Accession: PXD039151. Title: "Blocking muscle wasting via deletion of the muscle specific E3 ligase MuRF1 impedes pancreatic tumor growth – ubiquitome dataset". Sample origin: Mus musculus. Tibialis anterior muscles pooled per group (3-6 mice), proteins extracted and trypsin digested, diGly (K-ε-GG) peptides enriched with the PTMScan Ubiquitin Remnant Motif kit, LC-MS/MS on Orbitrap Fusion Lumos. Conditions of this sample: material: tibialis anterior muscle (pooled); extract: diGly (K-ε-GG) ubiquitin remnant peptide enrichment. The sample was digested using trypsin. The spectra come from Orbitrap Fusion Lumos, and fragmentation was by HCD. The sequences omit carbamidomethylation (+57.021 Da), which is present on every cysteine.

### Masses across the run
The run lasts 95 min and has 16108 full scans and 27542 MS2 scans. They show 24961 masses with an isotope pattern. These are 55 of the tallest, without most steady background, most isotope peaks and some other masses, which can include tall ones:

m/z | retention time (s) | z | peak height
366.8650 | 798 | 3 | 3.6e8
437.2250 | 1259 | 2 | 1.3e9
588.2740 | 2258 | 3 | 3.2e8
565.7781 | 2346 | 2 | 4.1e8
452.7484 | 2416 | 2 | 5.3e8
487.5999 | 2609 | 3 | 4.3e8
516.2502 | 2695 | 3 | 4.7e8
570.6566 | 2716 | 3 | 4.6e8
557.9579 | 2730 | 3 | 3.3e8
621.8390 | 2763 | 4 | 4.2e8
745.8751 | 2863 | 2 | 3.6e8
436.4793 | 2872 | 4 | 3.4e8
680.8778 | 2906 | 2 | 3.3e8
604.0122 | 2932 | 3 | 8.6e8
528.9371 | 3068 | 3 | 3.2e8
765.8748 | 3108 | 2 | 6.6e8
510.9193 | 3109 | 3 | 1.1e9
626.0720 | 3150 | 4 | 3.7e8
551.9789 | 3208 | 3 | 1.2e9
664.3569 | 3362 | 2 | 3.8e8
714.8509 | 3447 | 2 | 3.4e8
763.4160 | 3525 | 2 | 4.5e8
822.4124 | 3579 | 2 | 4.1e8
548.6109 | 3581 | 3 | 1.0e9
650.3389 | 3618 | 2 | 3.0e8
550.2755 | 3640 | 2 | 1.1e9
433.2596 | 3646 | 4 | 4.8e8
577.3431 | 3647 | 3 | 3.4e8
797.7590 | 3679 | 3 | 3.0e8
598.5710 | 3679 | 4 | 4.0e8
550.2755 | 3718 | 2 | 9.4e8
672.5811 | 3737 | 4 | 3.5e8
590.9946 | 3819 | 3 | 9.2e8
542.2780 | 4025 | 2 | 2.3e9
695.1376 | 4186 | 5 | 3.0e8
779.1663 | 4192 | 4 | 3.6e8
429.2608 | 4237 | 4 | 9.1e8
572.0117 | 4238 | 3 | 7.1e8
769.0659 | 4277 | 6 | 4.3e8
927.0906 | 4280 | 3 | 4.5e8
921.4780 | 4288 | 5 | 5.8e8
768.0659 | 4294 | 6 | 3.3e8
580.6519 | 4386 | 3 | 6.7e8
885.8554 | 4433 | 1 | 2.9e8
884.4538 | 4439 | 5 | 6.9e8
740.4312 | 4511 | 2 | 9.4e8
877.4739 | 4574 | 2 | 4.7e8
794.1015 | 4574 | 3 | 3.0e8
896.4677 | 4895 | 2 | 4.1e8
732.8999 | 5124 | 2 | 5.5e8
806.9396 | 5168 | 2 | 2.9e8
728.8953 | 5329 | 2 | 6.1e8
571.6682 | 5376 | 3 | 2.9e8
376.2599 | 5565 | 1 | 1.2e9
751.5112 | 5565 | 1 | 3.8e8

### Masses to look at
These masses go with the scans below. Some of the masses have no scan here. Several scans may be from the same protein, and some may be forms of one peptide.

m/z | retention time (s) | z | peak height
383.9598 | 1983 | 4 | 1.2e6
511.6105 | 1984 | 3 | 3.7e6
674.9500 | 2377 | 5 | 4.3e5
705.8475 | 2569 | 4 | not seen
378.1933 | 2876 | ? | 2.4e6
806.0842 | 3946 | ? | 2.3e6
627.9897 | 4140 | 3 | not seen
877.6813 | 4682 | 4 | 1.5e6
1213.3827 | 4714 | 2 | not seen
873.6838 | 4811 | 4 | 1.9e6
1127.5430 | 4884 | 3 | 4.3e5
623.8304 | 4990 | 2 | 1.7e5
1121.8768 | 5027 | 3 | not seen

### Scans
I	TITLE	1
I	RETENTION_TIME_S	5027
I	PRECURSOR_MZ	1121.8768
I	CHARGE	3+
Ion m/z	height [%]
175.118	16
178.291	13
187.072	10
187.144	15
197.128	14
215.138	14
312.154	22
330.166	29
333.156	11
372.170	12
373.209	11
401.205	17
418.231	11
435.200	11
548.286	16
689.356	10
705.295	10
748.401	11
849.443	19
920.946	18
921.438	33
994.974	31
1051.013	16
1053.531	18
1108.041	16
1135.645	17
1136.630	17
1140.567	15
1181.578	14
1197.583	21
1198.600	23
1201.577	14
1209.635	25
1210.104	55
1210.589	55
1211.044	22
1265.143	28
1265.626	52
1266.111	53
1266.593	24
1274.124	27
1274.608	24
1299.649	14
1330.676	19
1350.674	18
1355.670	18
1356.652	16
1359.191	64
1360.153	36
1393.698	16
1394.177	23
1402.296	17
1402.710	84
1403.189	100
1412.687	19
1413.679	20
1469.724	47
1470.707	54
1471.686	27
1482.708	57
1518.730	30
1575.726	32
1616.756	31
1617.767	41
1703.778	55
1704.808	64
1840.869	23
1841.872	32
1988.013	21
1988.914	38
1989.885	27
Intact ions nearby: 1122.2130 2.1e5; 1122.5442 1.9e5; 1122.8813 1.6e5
Fragment matches: y17 (1703.778), y15 (1469.724), y16 iso1 (1617.767), y18 iso1 (1841.872), y16 (1616.756), b3 (330.166), y18 (1840.869), b3-H2O (312.154), y11 (1197.583), y14 iso1 (1413.679), y7 (849.443), y14 (1412.687), y13 (1355.670), y18²⁺ (920.946), y9 (1053.531), b4 (401.205), y20²⁺ (1051.013), y1 (175.118), y4 (548.286), y27-NH3²⁺ (1393.698), a2 (187.144), y10 (1140.567), b2-H2O (197.128), b2 (215.138), int(QGF) (333.156), y6 (748.401), y3 (435.200), a4 (373.209), b7 (705.295)
Shortlist:
* LTDACSGLQGFLIFHSFGGGTGSGFTSLLMER [0.99]

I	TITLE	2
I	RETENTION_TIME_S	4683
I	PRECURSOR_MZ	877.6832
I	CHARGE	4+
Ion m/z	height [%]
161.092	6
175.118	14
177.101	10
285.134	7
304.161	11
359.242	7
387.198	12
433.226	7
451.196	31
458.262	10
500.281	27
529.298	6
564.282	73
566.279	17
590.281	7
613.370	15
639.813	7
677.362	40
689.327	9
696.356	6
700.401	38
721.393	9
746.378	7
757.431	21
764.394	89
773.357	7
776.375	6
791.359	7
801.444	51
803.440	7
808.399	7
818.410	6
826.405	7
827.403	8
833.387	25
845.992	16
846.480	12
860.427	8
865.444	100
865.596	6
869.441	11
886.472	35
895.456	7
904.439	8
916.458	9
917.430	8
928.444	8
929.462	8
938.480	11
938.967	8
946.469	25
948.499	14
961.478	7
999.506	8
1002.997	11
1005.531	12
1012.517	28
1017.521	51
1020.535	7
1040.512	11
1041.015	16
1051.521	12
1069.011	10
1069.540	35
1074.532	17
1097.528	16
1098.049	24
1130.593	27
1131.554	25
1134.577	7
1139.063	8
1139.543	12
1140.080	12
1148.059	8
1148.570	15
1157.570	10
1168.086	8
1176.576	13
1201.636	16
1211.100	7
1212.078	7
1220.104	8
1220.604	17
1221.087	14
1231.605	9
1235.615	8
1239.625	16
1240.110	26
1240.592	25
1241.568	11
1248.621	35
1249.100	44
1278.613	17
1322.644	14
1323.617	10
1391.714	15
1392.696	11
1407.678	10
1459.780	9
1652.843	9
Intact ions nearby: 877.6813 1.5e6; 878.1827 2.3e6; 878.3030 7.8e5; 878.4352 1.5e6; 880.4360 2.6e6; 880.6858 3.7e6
Fragment matches: y7 (865.444), y6 (764.394), y4 (564.282), y7-CH4SO (801.444), y5 (677.362), y6-CH4SO (700.401), b25²⁺ (1248.621), y9 (1069.540), y3 (451.196), y8 (1012.517), y4-CH4SO (500.281), b25-NH3²⁺ (1240.110), b8 (833.387), b9 (946.469), b11 (1131.554), b24²⁺ iso1 (1220.604), b10 (1074.532), b11²⁺ (566.279), b12 (1278.613), b19²⁺ iso1 (1041.015), b21²⁺ (1097.528), y5-CH4SO (613.370), b22²⁺ iso1 (1148.570), b13 (1391.714), y1 (175.118), b23²⁺ (1176.576), y3-CH4SO (387.198), y9-CH4SO (1005.531), y10-NH3 (1139.543), y9-H2O (1051.521), y2 (304.161), b18-H2O²⁺ (1002.997), b19²⁺ (1040.512), b17²⁺ (938.480), b20²⁺ (1069.011), b4 (458.262), b28-NH3²⁺ (1407.678), b6 (689.327), b22-H2O²⁺ (1139.063), b24²⁺ (1220.104), b17-H2O²⁺ (929.462), b22²⁺ (1148.059), b9-H2O (928.444), b12²⁺ (639.813), int(FH) (285.134), y7²⁺ (433.226), y6-H2O (746.378), b24-H2O²⁺ (1211.100), b5 (529.298), b13²⁺ (696.356), b7 (776.375)
Shortlist:
* KLTDACSGLQGFLIFHSFGGGTGSGFTSLLM[+15.9949]ER [0.99]

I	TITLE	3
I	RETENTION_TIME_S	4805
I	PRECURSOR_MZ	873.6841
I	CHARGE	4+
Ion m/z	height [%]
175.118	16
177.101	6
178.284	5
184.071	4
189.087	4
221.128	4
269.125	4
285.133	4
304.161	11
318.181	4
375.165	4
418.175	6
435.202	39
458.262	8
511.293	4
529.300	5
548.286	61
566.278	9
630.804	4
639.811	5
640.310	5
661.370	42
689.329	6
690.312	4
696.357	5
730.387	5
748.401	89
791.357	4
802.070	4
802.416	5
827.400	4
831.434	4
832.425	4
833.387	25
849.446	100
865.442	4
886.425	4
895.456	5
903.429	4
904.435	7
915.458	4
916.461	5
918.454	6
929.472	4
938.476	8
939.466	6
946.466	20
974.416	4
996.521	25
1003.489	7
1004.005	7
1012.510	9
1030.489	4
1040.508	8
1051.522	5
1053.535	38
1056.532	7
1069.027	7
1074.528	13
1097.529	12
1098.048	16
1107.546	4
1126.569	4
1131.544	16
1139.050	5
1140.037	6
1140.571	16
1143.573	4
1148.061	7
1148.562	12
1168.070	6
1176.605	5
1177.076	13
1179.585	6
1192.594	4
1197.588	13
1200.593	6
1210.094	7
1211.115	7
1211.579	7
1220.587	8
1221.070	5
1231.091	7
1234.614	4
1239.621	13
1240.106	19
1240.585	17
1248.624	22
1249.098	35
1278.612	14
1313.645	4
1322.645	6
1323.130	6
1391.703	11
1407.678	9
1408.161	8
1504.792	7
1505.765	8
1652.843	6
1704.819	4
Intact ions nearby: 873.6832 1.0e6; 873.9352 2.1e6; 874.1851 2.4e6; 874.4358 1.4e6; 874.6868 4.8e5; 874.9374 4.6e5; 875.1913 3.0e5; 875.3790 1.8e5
Relative to scan 2, the neutral mass is about 16.00 Da lighter. Shared peaks include scan 2's b17²⁺, b19²⁺, b20²⁺, b21²⁺, b22²⁺, b25²⁺, y1 and y2. Moved by the same mass: scan 2's y3 to 435.202, y4 to 548.286, y5 to 661.370, y6 to 748.401, y7 to 849.446.
Fragment matches: y7 (849.446), y6 (748.401), y4 (548.286), y5 (661.370), y3 (435.202), y9 (1053.535), b8 (833.387), y8 (996.521), b25²⁺ (1248.624), b9 (946.466), b25-NH3²⁺ (1240.106), y10 (1140.571), y1 (175.118), b11 (1131.544), b12 (1278.612), b10 (1074.528), b25-H2O²⁺ (1239.621), y11 (1197.588), b22²⁺ iso1 (1148.562), b21²⁺ (1097.529), b13 (1391.703), y2 (304.161), b11²⁺ (566.278), b28-NH3²⁺ (1407.678), b17²⁺ (938.476), b4 (458.262), b19²⁺ (1040.508), b22²⁺ (1148.061), b14 (1504.792), b18-NH3²⁺ (1003.489), b24-NH3²⁺ (1211.579), b20²⁺ (1069.027), b10-H2O (1056.532), b23-NH3²⁺ (1168.070), y3-NH3 (418.175), b6 (689.329), y23-H2O²⁺ (1200.593), y11-H2O (1179.585), b22-H2O²⁺ (1139.050), b13²⁺ (696.357), b12²⁺ iso1 (640.310), y6-H2O (730.387), b12²⁺ (639.811), b5 (529.300), b26-NH3²⁺ (1313.645), int(GFL) (318.181), b17-H2O²⁺ (929.472), y7-H2O (831.434), b27³⁺ (915.458), int(FH) (285.133), y7-NH3 (832.425), int(TS) (189.087), b12-H2O²⁺ (630.804), y21²⁺ (1107.546), b5-H2O (511.293)
Shortlist:
* KLTDACSGLQGFLIFHSFGGGTGSGFTSLLMER [0.99]

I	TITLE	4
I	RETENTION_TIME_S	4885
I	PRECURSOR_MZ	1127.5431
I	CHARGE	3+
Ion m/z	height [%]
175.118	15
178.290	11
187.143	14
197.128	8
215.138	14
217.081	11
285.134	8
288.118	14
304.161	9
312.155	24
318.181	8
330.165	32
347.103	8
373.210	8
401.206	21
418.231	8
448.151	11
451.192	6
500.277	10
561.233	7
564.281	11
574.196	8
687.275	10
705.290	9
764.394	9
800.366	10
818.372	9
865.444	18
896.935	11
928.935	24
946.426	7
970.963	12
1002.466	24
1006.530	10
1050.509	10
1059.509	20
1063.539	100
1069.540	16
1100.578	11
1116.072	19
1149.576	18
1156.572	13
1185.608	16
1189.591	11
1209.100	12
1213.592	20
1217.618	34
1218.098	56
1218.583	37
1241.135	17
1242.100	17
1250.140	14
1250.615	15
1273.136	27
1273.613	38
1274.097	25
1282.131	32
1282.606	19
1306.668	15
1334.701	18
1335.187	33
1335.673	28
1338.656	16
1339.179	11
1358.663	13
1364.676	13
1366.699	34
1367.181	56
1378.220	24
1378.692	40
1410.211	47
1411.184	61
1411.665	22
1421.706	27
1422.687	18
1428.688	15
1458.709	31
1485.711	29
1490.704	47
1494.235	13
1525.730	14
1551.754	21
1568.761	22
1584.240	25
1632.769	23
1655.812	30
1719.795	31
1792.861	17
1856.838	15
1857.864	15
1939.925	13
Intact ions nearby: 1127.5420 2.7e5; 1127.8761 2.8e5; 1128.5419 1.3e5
Fragment matches: y27²⁺ (1410.211), y26²⁺ (1366.699), y23²⁺ (1217.618), b3 (330.165), y17 (1719.795), y17-CH4SO (1655.812), y15 (1485.711), y15-CH4SO (1421.706), y24-NH3²⁺ (1273.136), y18²⁺ (928.935), y19²⁺ (1002.466), b3-H2O (312.155), y16 (1632.769), y16-CH4SO (1568.761), y14-NH3 (1411.665), b4 (401.206), y11 (1213.592), y7 (865.444), y18-CH4SO (1792.861), y9 (1069.540), y18 (1856.838), y14 (1428.688), y1 (175.118), b2 (215.138), y29²⁺ (1525.730), a2 (187.143), int(TDA) (288.118), y10 (1156.572), b13-H2O (1358.663), y19-CH4SO (1939.925), y14-CH4SO (1364.676), y23-NH3²⁺ (1209.100), int(TDAC) (448.151), y18-CH4SO²⁺ (896.935), y4 (564.281), b8-H2O (800.366), y20-NH3²⁺ (1050.509), b7-H2O (687.275), b8 (818.372), b7 (705.290), y6 (764.394), y2 (304.161), int(DAC) (347.103), int(GFL) (318.181), b2-H2O (197.128), a4 (373.210), b9 (946.426), b5 (561.233), y3 (451.192)
Shortlist:
* LTDACSGLQGFLIFHSFGGGTGSGFTSLLM[+15.9949]ER isolated at M+1 [0.99]

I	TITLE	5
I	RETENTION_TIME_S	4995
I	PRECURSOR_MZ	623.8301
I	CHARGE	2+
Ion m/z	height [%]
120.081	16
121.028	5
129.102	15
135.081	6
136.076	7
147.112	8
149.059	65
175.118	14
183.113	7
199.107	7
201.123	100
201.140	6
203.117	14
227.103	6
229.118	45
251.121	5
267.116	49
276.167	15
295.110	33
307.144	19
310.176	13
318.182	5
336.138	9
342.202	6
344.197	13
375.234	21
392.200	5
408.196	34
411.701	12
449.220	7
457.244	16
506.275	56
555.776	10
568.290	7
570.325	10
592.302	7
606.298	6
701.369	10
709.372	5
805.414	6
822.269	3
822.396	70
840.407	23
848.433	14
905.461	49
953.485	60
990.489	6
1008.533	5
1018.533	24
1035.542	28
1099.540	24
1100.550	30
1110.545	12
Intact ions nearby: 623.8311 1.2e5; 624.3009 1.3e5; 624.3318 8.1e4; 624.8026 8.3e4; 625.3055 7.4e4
Fragment matches: a2 (201.123), y7 (905.461), b2 (229.118), b9 (1100.550), y8 (1018.533), y3 (457.244), immonium F (120.081), y1-H2O (129.102), y6 (848.433), y2 (310.176), y4 (570.325), y5 (701.369), int(GFM) (336.138), y1 (147.112), int(LGFM) (449.220), immonium Y (136.076), b3 (342.202), int(FML) (392.200), int(LGF) (318.182)
Shortlist:
* DLLGFMLFYK [0.99]

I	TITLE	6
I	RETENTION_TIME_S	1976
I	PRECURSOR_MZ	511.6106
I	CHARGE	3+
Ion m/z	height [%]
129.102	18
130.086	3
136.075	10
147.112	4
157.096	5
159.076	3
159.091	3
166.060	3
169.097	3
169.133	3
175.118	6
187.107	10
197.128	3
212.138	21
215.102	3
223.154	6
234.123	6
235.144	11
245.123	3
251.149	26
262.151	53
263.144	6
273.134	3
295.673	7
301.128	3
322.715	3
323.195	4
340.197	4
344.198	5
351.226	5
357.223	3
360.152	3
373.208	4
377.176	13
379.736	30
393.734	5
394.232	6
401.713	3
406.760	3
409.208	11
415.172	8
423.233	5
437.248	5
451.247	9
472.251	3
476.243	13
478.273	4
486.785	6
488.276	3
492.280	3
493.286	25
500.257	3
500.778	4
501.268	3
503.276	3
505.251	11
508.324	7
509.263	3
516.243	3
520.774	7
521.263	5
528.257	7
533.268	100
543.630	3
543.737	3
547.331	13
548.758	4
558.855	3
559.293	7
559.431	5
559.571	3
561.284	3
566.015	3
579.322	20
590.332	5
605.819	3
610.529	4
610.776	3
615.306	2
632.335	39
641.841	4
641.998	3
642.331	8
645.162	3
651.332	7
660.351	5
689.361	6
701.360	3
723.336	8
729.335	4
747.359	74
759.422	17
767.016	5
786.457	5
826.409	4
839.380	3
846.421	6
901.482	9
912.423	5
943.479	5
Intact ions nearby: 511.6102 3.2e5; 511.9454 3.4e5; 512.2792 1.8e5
Fragment matches: y5 (533.268), y7 (747.359), y2 (262.151), y6 (632.335), b2 (251.149), b3 (493.286), int(VG-CO) (129.102), y3 (377.176), y4 (476.243), int(PPVD) (409.208), int(VD-CO) (187.107), b7 (901.482), b7²⁺ (451.247), y10²⁺ (520.774), b4²⁺ (295.673), y1 (175.118), y8 (846.421), a2 (223.154), b6 (786.457), b5²⁺ (344.198), int(K[+114.0429]PP) (437.248), b4 (590.332), y9 (943.479), int(VG) (157.096), b6²⁺ (393.734), b8²⁺ (500.778), y11²⁺ (641.841), int(K[+114.0429]P) (340.197), y5-NH3 (516.243), int(PV-CO) (169.133), y2-NH3 (245.123), int(VD) (215.102), y12-H2O²⁺ (701.360), y9²⁺ (472.251), int(PV) (197.128), y3-NH3 (360.152), y6-NH3 (615.306)
Shortlist:
* LHK[+114.0429]PPVDVGVDSR [0.99]

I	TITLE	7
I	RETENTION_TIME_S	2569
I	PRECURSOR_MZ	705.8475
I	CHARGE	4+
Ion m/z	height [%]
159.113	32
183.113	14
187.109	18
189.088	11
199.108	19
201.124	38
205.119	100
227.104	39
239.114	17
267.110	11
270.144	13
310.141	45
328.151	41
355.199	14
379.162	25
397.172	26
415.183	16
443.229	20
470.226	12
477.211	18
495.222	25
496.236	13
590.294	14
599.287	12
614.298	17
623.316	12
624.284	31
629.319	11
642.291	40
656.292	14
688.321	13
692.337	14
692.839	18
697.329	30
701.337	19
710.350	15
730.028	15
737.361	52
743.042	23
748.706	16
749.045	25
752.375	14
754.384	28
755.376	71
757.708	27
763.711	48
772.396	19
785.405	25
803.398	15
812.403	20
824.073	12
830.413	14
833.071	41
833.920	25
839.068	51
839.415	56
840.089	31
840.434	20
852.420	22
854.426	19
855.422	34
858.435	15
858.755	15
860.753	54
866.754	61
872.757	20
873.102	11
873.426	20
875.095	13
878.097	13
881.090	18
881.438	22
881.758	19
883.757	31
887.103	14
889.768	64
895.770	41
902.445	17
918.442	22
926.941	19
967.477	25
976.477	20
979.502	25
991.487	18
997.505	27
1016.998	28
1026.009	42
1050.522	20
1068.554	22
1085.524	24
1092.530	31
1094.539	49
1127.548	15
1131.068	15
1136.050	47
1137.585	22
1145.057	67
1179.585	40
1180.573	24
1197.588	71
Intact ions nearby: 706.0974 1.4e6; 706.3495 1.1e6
Fragment matches: y2 (205.119), b9 (1197.588), b6 (755.376), b19²⁺ (1145.057), b6-H2O (737.361), b21³⁺ (839.068), b18²⁺ (1094.539), b19³⁺ (763.711), b19-H2O²⁺ (1136.050), int(TPE-H2O) (310.141), b17²⁺ (1026.009), int(TPE) (328.151), b5 (642.291), b9-H2O (1179.585), int(EP) (227.104), a2 (201.124), b5-H2O (624.284), b17-H2O²⁺ (1016.998), b7 (997.505), b13²⁺ (833.920), b4 (495.222), b16-H2O²⁺ (967.477), b7-H2O (979.502), b9-NH3 (1180.573), b18-H2O²⁺ (1085.524), b15-NH3²⁺ (918.442), b8 (1068.554), b16²⁺ (976.477), b22³⁺ (872.757), y15²⁺ (812.403), b8-H2O (1050.522), int(K[+114.0429]AE) (443.229), parent-H2O⁴⁺ (701.337), int(TP) (199.108), b15²⁺ (926.941), y2-H2O (187.109), b4-H2O (477.211), int(HT) (239.114), a5 (614.298), int(PETS) (415.183), b18³⁺ (730.028), y15-H2O²⁺ (803.398), b9-H2O²⁺ (590.294), int(PEK) (355.199), int(PEKN[+0.9840]GE) (656.292), int(PEKN[+0.9840]) (470.226), b9²⁺ (599.287), int(TS) (189.088), int(EH) (267.110)
Shortlist:
* EVEHFLK[+114.0429]AEPEKN[+0.9840]GEVVHTPETSV [0.85]
* another sequence or form [0.15]

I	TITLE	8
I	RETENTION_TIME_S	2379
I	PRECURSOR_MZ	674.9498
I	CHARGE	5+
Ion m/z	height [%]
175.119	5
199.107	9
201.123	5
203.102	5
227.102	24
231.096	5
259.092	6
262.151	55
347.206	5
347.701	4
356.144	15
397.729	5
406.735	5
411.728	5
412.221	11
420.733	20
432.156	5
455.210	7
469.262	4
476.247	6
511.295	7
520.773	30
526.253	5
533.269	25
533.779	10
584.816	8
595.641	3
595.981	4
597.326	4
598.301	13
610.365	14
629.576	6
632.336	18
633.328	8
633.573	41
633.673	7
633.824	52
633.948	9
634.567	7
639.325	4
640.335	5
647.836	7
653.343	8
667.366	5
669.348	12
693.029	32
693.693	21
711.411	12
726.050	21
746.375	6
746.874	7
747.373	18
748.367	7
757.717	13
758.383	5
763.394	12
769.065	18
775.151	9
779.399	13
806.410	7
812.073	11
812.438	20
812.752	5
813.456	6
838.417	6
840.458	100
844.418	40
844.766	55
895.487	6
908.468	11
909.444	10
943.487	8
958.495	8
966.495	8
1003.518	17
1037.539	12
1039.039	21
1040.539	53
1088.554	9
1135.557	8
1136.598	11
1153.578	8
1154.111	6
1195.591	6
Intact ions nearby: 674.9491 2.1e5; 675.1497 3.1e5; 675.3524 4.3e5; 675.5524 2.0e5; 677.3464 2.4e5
Compared with scan 6, this peptide measures about 1837.90 Da heavier. Shared peaks include scan 6's y1, y2, y4, y5, y6, y7, y9 and y10²⁺.
Fragment matches: b7 (840.458), y2 (262.151), y10 (1040.539), y22³⁺ (844.418), y18³⁺ (693.029), y10²⁺ (520.773), y5 (533.269), int(PE) (227.102), y19³⁺ (726.050), y18²⁺ (1039.039), b7²⁺ (420.733), y20³⁺ (769.065), y7 (747.373), y6 (632.336), y17²⁺ (1003.518), int(EPE) (356.144), b5 (610.365), b10²⁺ (598.301), b6 (711.411), y17³⁺ (669.348), y21³⁺ (812.073), b7-NH3²⁺ (412.221), b9²⁺ (533.779), int(PE-CO) (199.107), y12²⁺ (653.343), y9 (943.487), y11²⁺ (584.816), b4 (511.295), int(PEEV) (455.210), b11²⁺ (647.836), b10 (1195.591), y4 (476.247), y15²⁺ (895.487), int(EE) (259.092), int(TE-CO) (203.102), int(VT) (201.123), y16³⁺ (640.335), int(PEEVA) (526.253), int(TE) (231.096), b7-H2O²⁺ (411.728), y1 (175.119), b6-H2O²⁺ (347.206), b8²⁺ (469.262), b6-NH3²⁺ (347.701), y15³⁺ (597.326), b11-NH3²⁺ (639.325)
Shortlist:
* KRPEVTEPEEVASEEK[+114.0429]LHKPPVDVGVDSR [0.90]
* KRPEVTEPEEVASEEKLHK[+114.0429]PPVDVGVDSR [0.10]
Localization is not certain.

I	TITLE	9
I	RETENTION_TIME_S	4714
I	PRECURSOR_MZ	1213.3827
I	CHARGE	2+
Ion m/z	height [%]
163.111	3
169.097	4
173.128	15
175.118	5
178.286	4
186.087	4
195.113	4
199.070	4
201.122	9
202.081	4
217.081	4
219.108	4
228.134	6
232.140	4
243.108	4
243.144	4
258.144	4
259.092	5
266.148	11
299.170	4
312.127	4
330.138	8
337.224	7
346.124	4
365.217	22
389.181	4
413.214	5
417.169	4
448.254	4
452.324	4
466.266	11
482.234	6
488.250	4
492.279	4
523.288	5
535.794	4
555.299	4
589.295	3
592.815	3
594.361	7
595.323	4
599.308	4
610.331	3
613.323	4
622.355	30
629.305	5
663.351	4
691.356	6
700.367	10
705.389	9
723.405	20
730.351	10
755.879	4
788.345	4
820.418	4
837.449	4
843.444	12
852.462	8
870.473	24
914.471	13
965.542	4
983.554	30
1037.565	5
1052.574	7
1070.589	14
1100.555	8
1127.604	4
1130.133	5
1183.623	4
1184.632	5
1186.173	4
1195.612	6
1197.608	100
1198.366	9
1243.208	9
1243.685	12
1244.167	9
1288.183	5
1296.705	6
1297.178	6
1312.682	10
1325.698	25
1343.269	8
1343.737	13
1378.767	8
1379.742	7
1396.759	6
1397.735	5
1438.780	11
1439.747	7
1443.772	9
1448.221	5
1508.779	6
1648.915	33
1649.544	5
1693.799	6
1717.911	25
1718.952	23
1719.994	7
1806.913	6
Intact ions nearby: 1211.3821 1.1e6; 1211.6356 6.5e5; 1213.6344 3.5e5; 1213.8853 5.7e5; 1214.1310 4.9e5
Fragment matches: none made
Shortlist: no peptide assigned

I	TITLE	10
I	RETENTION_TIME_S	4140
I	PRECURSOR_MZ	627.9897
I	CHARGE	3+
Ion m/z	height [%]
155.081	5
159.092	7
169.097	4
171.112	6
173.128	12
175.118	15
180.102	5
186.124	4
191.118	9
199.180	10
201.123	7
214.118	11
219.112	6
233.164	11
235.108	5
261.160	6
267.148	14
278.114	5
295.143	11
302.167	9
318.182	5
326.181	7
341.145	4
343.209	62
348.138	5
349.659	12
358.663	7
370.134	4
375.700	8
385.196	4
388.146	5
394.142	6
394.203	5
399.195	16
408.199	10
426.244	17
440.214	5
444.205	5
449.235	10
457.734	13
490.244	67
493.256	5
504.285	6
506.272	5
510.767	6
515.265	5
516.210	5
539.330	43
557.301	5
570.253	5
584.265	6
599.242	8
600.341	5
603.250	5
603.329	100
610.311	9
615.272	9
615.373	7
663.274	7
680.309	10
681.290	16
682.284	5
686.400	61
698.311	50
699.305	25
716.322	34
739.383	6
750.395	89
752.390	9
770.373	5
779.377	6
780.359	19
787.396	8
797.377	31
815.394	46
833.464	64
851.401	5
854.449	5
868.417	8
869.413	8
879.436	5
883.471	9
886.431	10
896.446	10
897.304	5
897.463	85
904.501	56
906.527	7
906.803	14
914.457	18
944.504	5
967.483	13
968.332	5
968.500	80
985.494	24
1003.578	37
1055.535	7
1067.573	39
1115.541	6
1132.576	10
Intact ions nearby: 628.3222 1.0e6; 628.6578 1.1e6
Fragment matches: y5 (603.329), y6 (750.395), y7 (897.463), y8 (968.500), y4 (490.244), y7-CH4SO (833.464), y3 (343.209), y6-CH4SO (686.400), y8-CH4SO (904.501), b7-H2O (698.311), b8 (815.394), y5-CH4SO (539.330), y9 (1067.573), b7 (716.322), b8-H2O (797.377), b10 (985.494), b9 (914.457), y4-CH4SO (426.244), y1 (175.118), int(FF-CO) (267.148), b10-H2O (967.483), int(TV-CO) (173.128), b2 (214.118), int(FF) (295.143), int(FI-CO) (233.164), y7²⁺ (449.235), b9-H2O (896.446), int(AF-CO) (191.118), b6 (615.272), y5²⁺ (302.167), a8 (787.396), y6²⁺ (375.700), y3-NH3 (326.181), int(TV) (201.123), b11-NH3 (1115.541), int(VA) (171.112), int(AF) (219.112), int(FI) (261.160), int(NGSE) (388.146), int(VAF) (318.182), a2 (186.124), int(PA) (169.097), b4-NH3 (341.145)
Shortlist:
* VNGSEQTVVAFFIM[+15.9949]PAR [0.99]

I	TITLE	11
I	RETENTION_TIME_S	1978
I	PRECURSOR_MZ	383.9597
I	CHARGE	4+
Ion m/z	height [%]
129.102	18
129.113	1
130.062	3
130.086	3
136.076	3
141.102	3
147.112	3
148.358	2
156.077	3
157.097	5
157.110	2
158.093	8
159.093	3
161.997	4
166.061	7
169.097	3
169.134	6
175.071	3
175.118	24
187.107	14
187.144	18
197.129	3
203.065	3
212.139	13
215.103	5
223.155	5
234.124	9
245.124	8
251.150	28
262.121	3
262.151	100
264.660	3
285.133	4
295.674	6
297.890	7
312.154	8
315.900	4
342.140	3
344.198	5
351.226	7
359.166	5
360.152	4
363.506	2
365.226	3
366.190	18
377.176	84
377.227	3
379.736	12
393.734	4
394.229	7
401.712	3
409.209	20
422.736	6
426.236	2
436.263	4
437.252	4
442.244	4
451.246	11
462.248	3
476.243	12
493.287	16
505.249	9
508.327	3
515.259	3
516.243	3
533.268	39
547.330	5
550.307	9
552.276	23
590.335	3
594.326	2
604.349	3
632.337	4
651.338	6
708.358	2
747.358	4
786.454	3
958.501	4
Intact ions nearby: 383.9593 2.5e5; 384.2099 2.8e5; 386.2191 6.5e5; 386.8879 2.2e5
Same neutral mass as scan 6, in a different charge state and at about the same time. The peaks in common include that scan's b7²⁺, y1, y2, y3, y4, y5, y6 and y7.
Fragment matches: y2 (262.151), y3 (377.176), y5 (533.268), b2 (251.150), y1 (175.118), int(PPVD) (409.209), int(VG-CO) (129.102), b3 (493.287), int(VD-CO) (187.107), y4 (476.243), b7²⁺ (451.246), y2-NH3 (245.124), y1-NH3 (158.093), int(PVD) (312.154), int(PV-CO) (169.134), b4²⁺ (295.674), int(VD) (215.103), b5²⁺ (344.198), a2 (223.155), y3-H2O (359.166), int(VG) (157.097), int(K[+114.0429]PP) (437.252), b6²⁺ (393.734), b7-H2O²⁺ (442.244), y7 (747.358), y3-NH3 (360.152), y6 (632.337), b6 (786.454), int(DS-CO) (175.071), int(DS) (203.065), y5-NH3 (516.243), b4 (590.335), y5-H2O (515.259), int(PV) (197.129), immonium R (129.113)
Shortlist:
* LHK[+114.0429]PPVDVGVDSR [0.99]

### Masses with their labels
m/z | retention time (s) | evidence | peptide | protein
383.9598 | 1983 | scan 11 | LHK[+114.0429]PPVDVGVDSR | Slc16a3
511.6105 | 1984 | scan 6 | LHK[+114.0429]PPVDVGVDSR | Slc16a3
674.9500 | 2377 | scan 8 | KRPEVTEPEEVASEEK[+114.0429]LHKPPVDVGVDSR (site uncertain) | Slc16a3
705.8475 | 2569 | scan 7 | EVEHFLK[+114.0429]AEPEKN[+0.9840]GEVVHTPETSV | Slc16a3
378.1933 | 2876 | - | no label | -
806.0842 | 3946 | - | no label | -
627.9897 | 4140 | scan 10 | VNGSEQTVVAFFIM[+15.9949]PAR | Gys1
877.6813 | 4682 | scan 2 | KLTDACSGLQGFLIFHSFGGGTGSGFTSLLM[+15.9949]ER | Tuba8
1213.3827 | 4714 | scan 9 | no label | -
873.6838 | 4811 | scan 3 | KLTDACSGLQGFLIFHSFGGGTGSGFTSLLMER | Tuba8
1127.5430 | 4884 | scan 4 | LTDACSGLQGFLIFHSFGGGTGSGFTSLLM[+15.9949]ER isolated at M+1 | Tuba8
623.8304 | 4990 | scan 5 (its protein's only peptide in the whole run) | DLLGFMLFYK | Insr (rests on one peptide)
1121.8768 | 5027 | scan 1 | LTDACSGLQGFLIFHSFGGGTGSGFTSLLMER | Tuba8

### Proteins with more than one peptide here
- Scans 1, 2, 3 and 4: 2 peptides of Tubulin alpha-8 chain (Tuba8, Q9JJZ2). These scans cover residues 124-156 of its 449 residues.
- Scans 6, 7, 8 and 11: 3 peptides of Monocarboxylate transporter 4 (Slc16a3, P57787). These scans cover residues 418-470 of its 470 residues.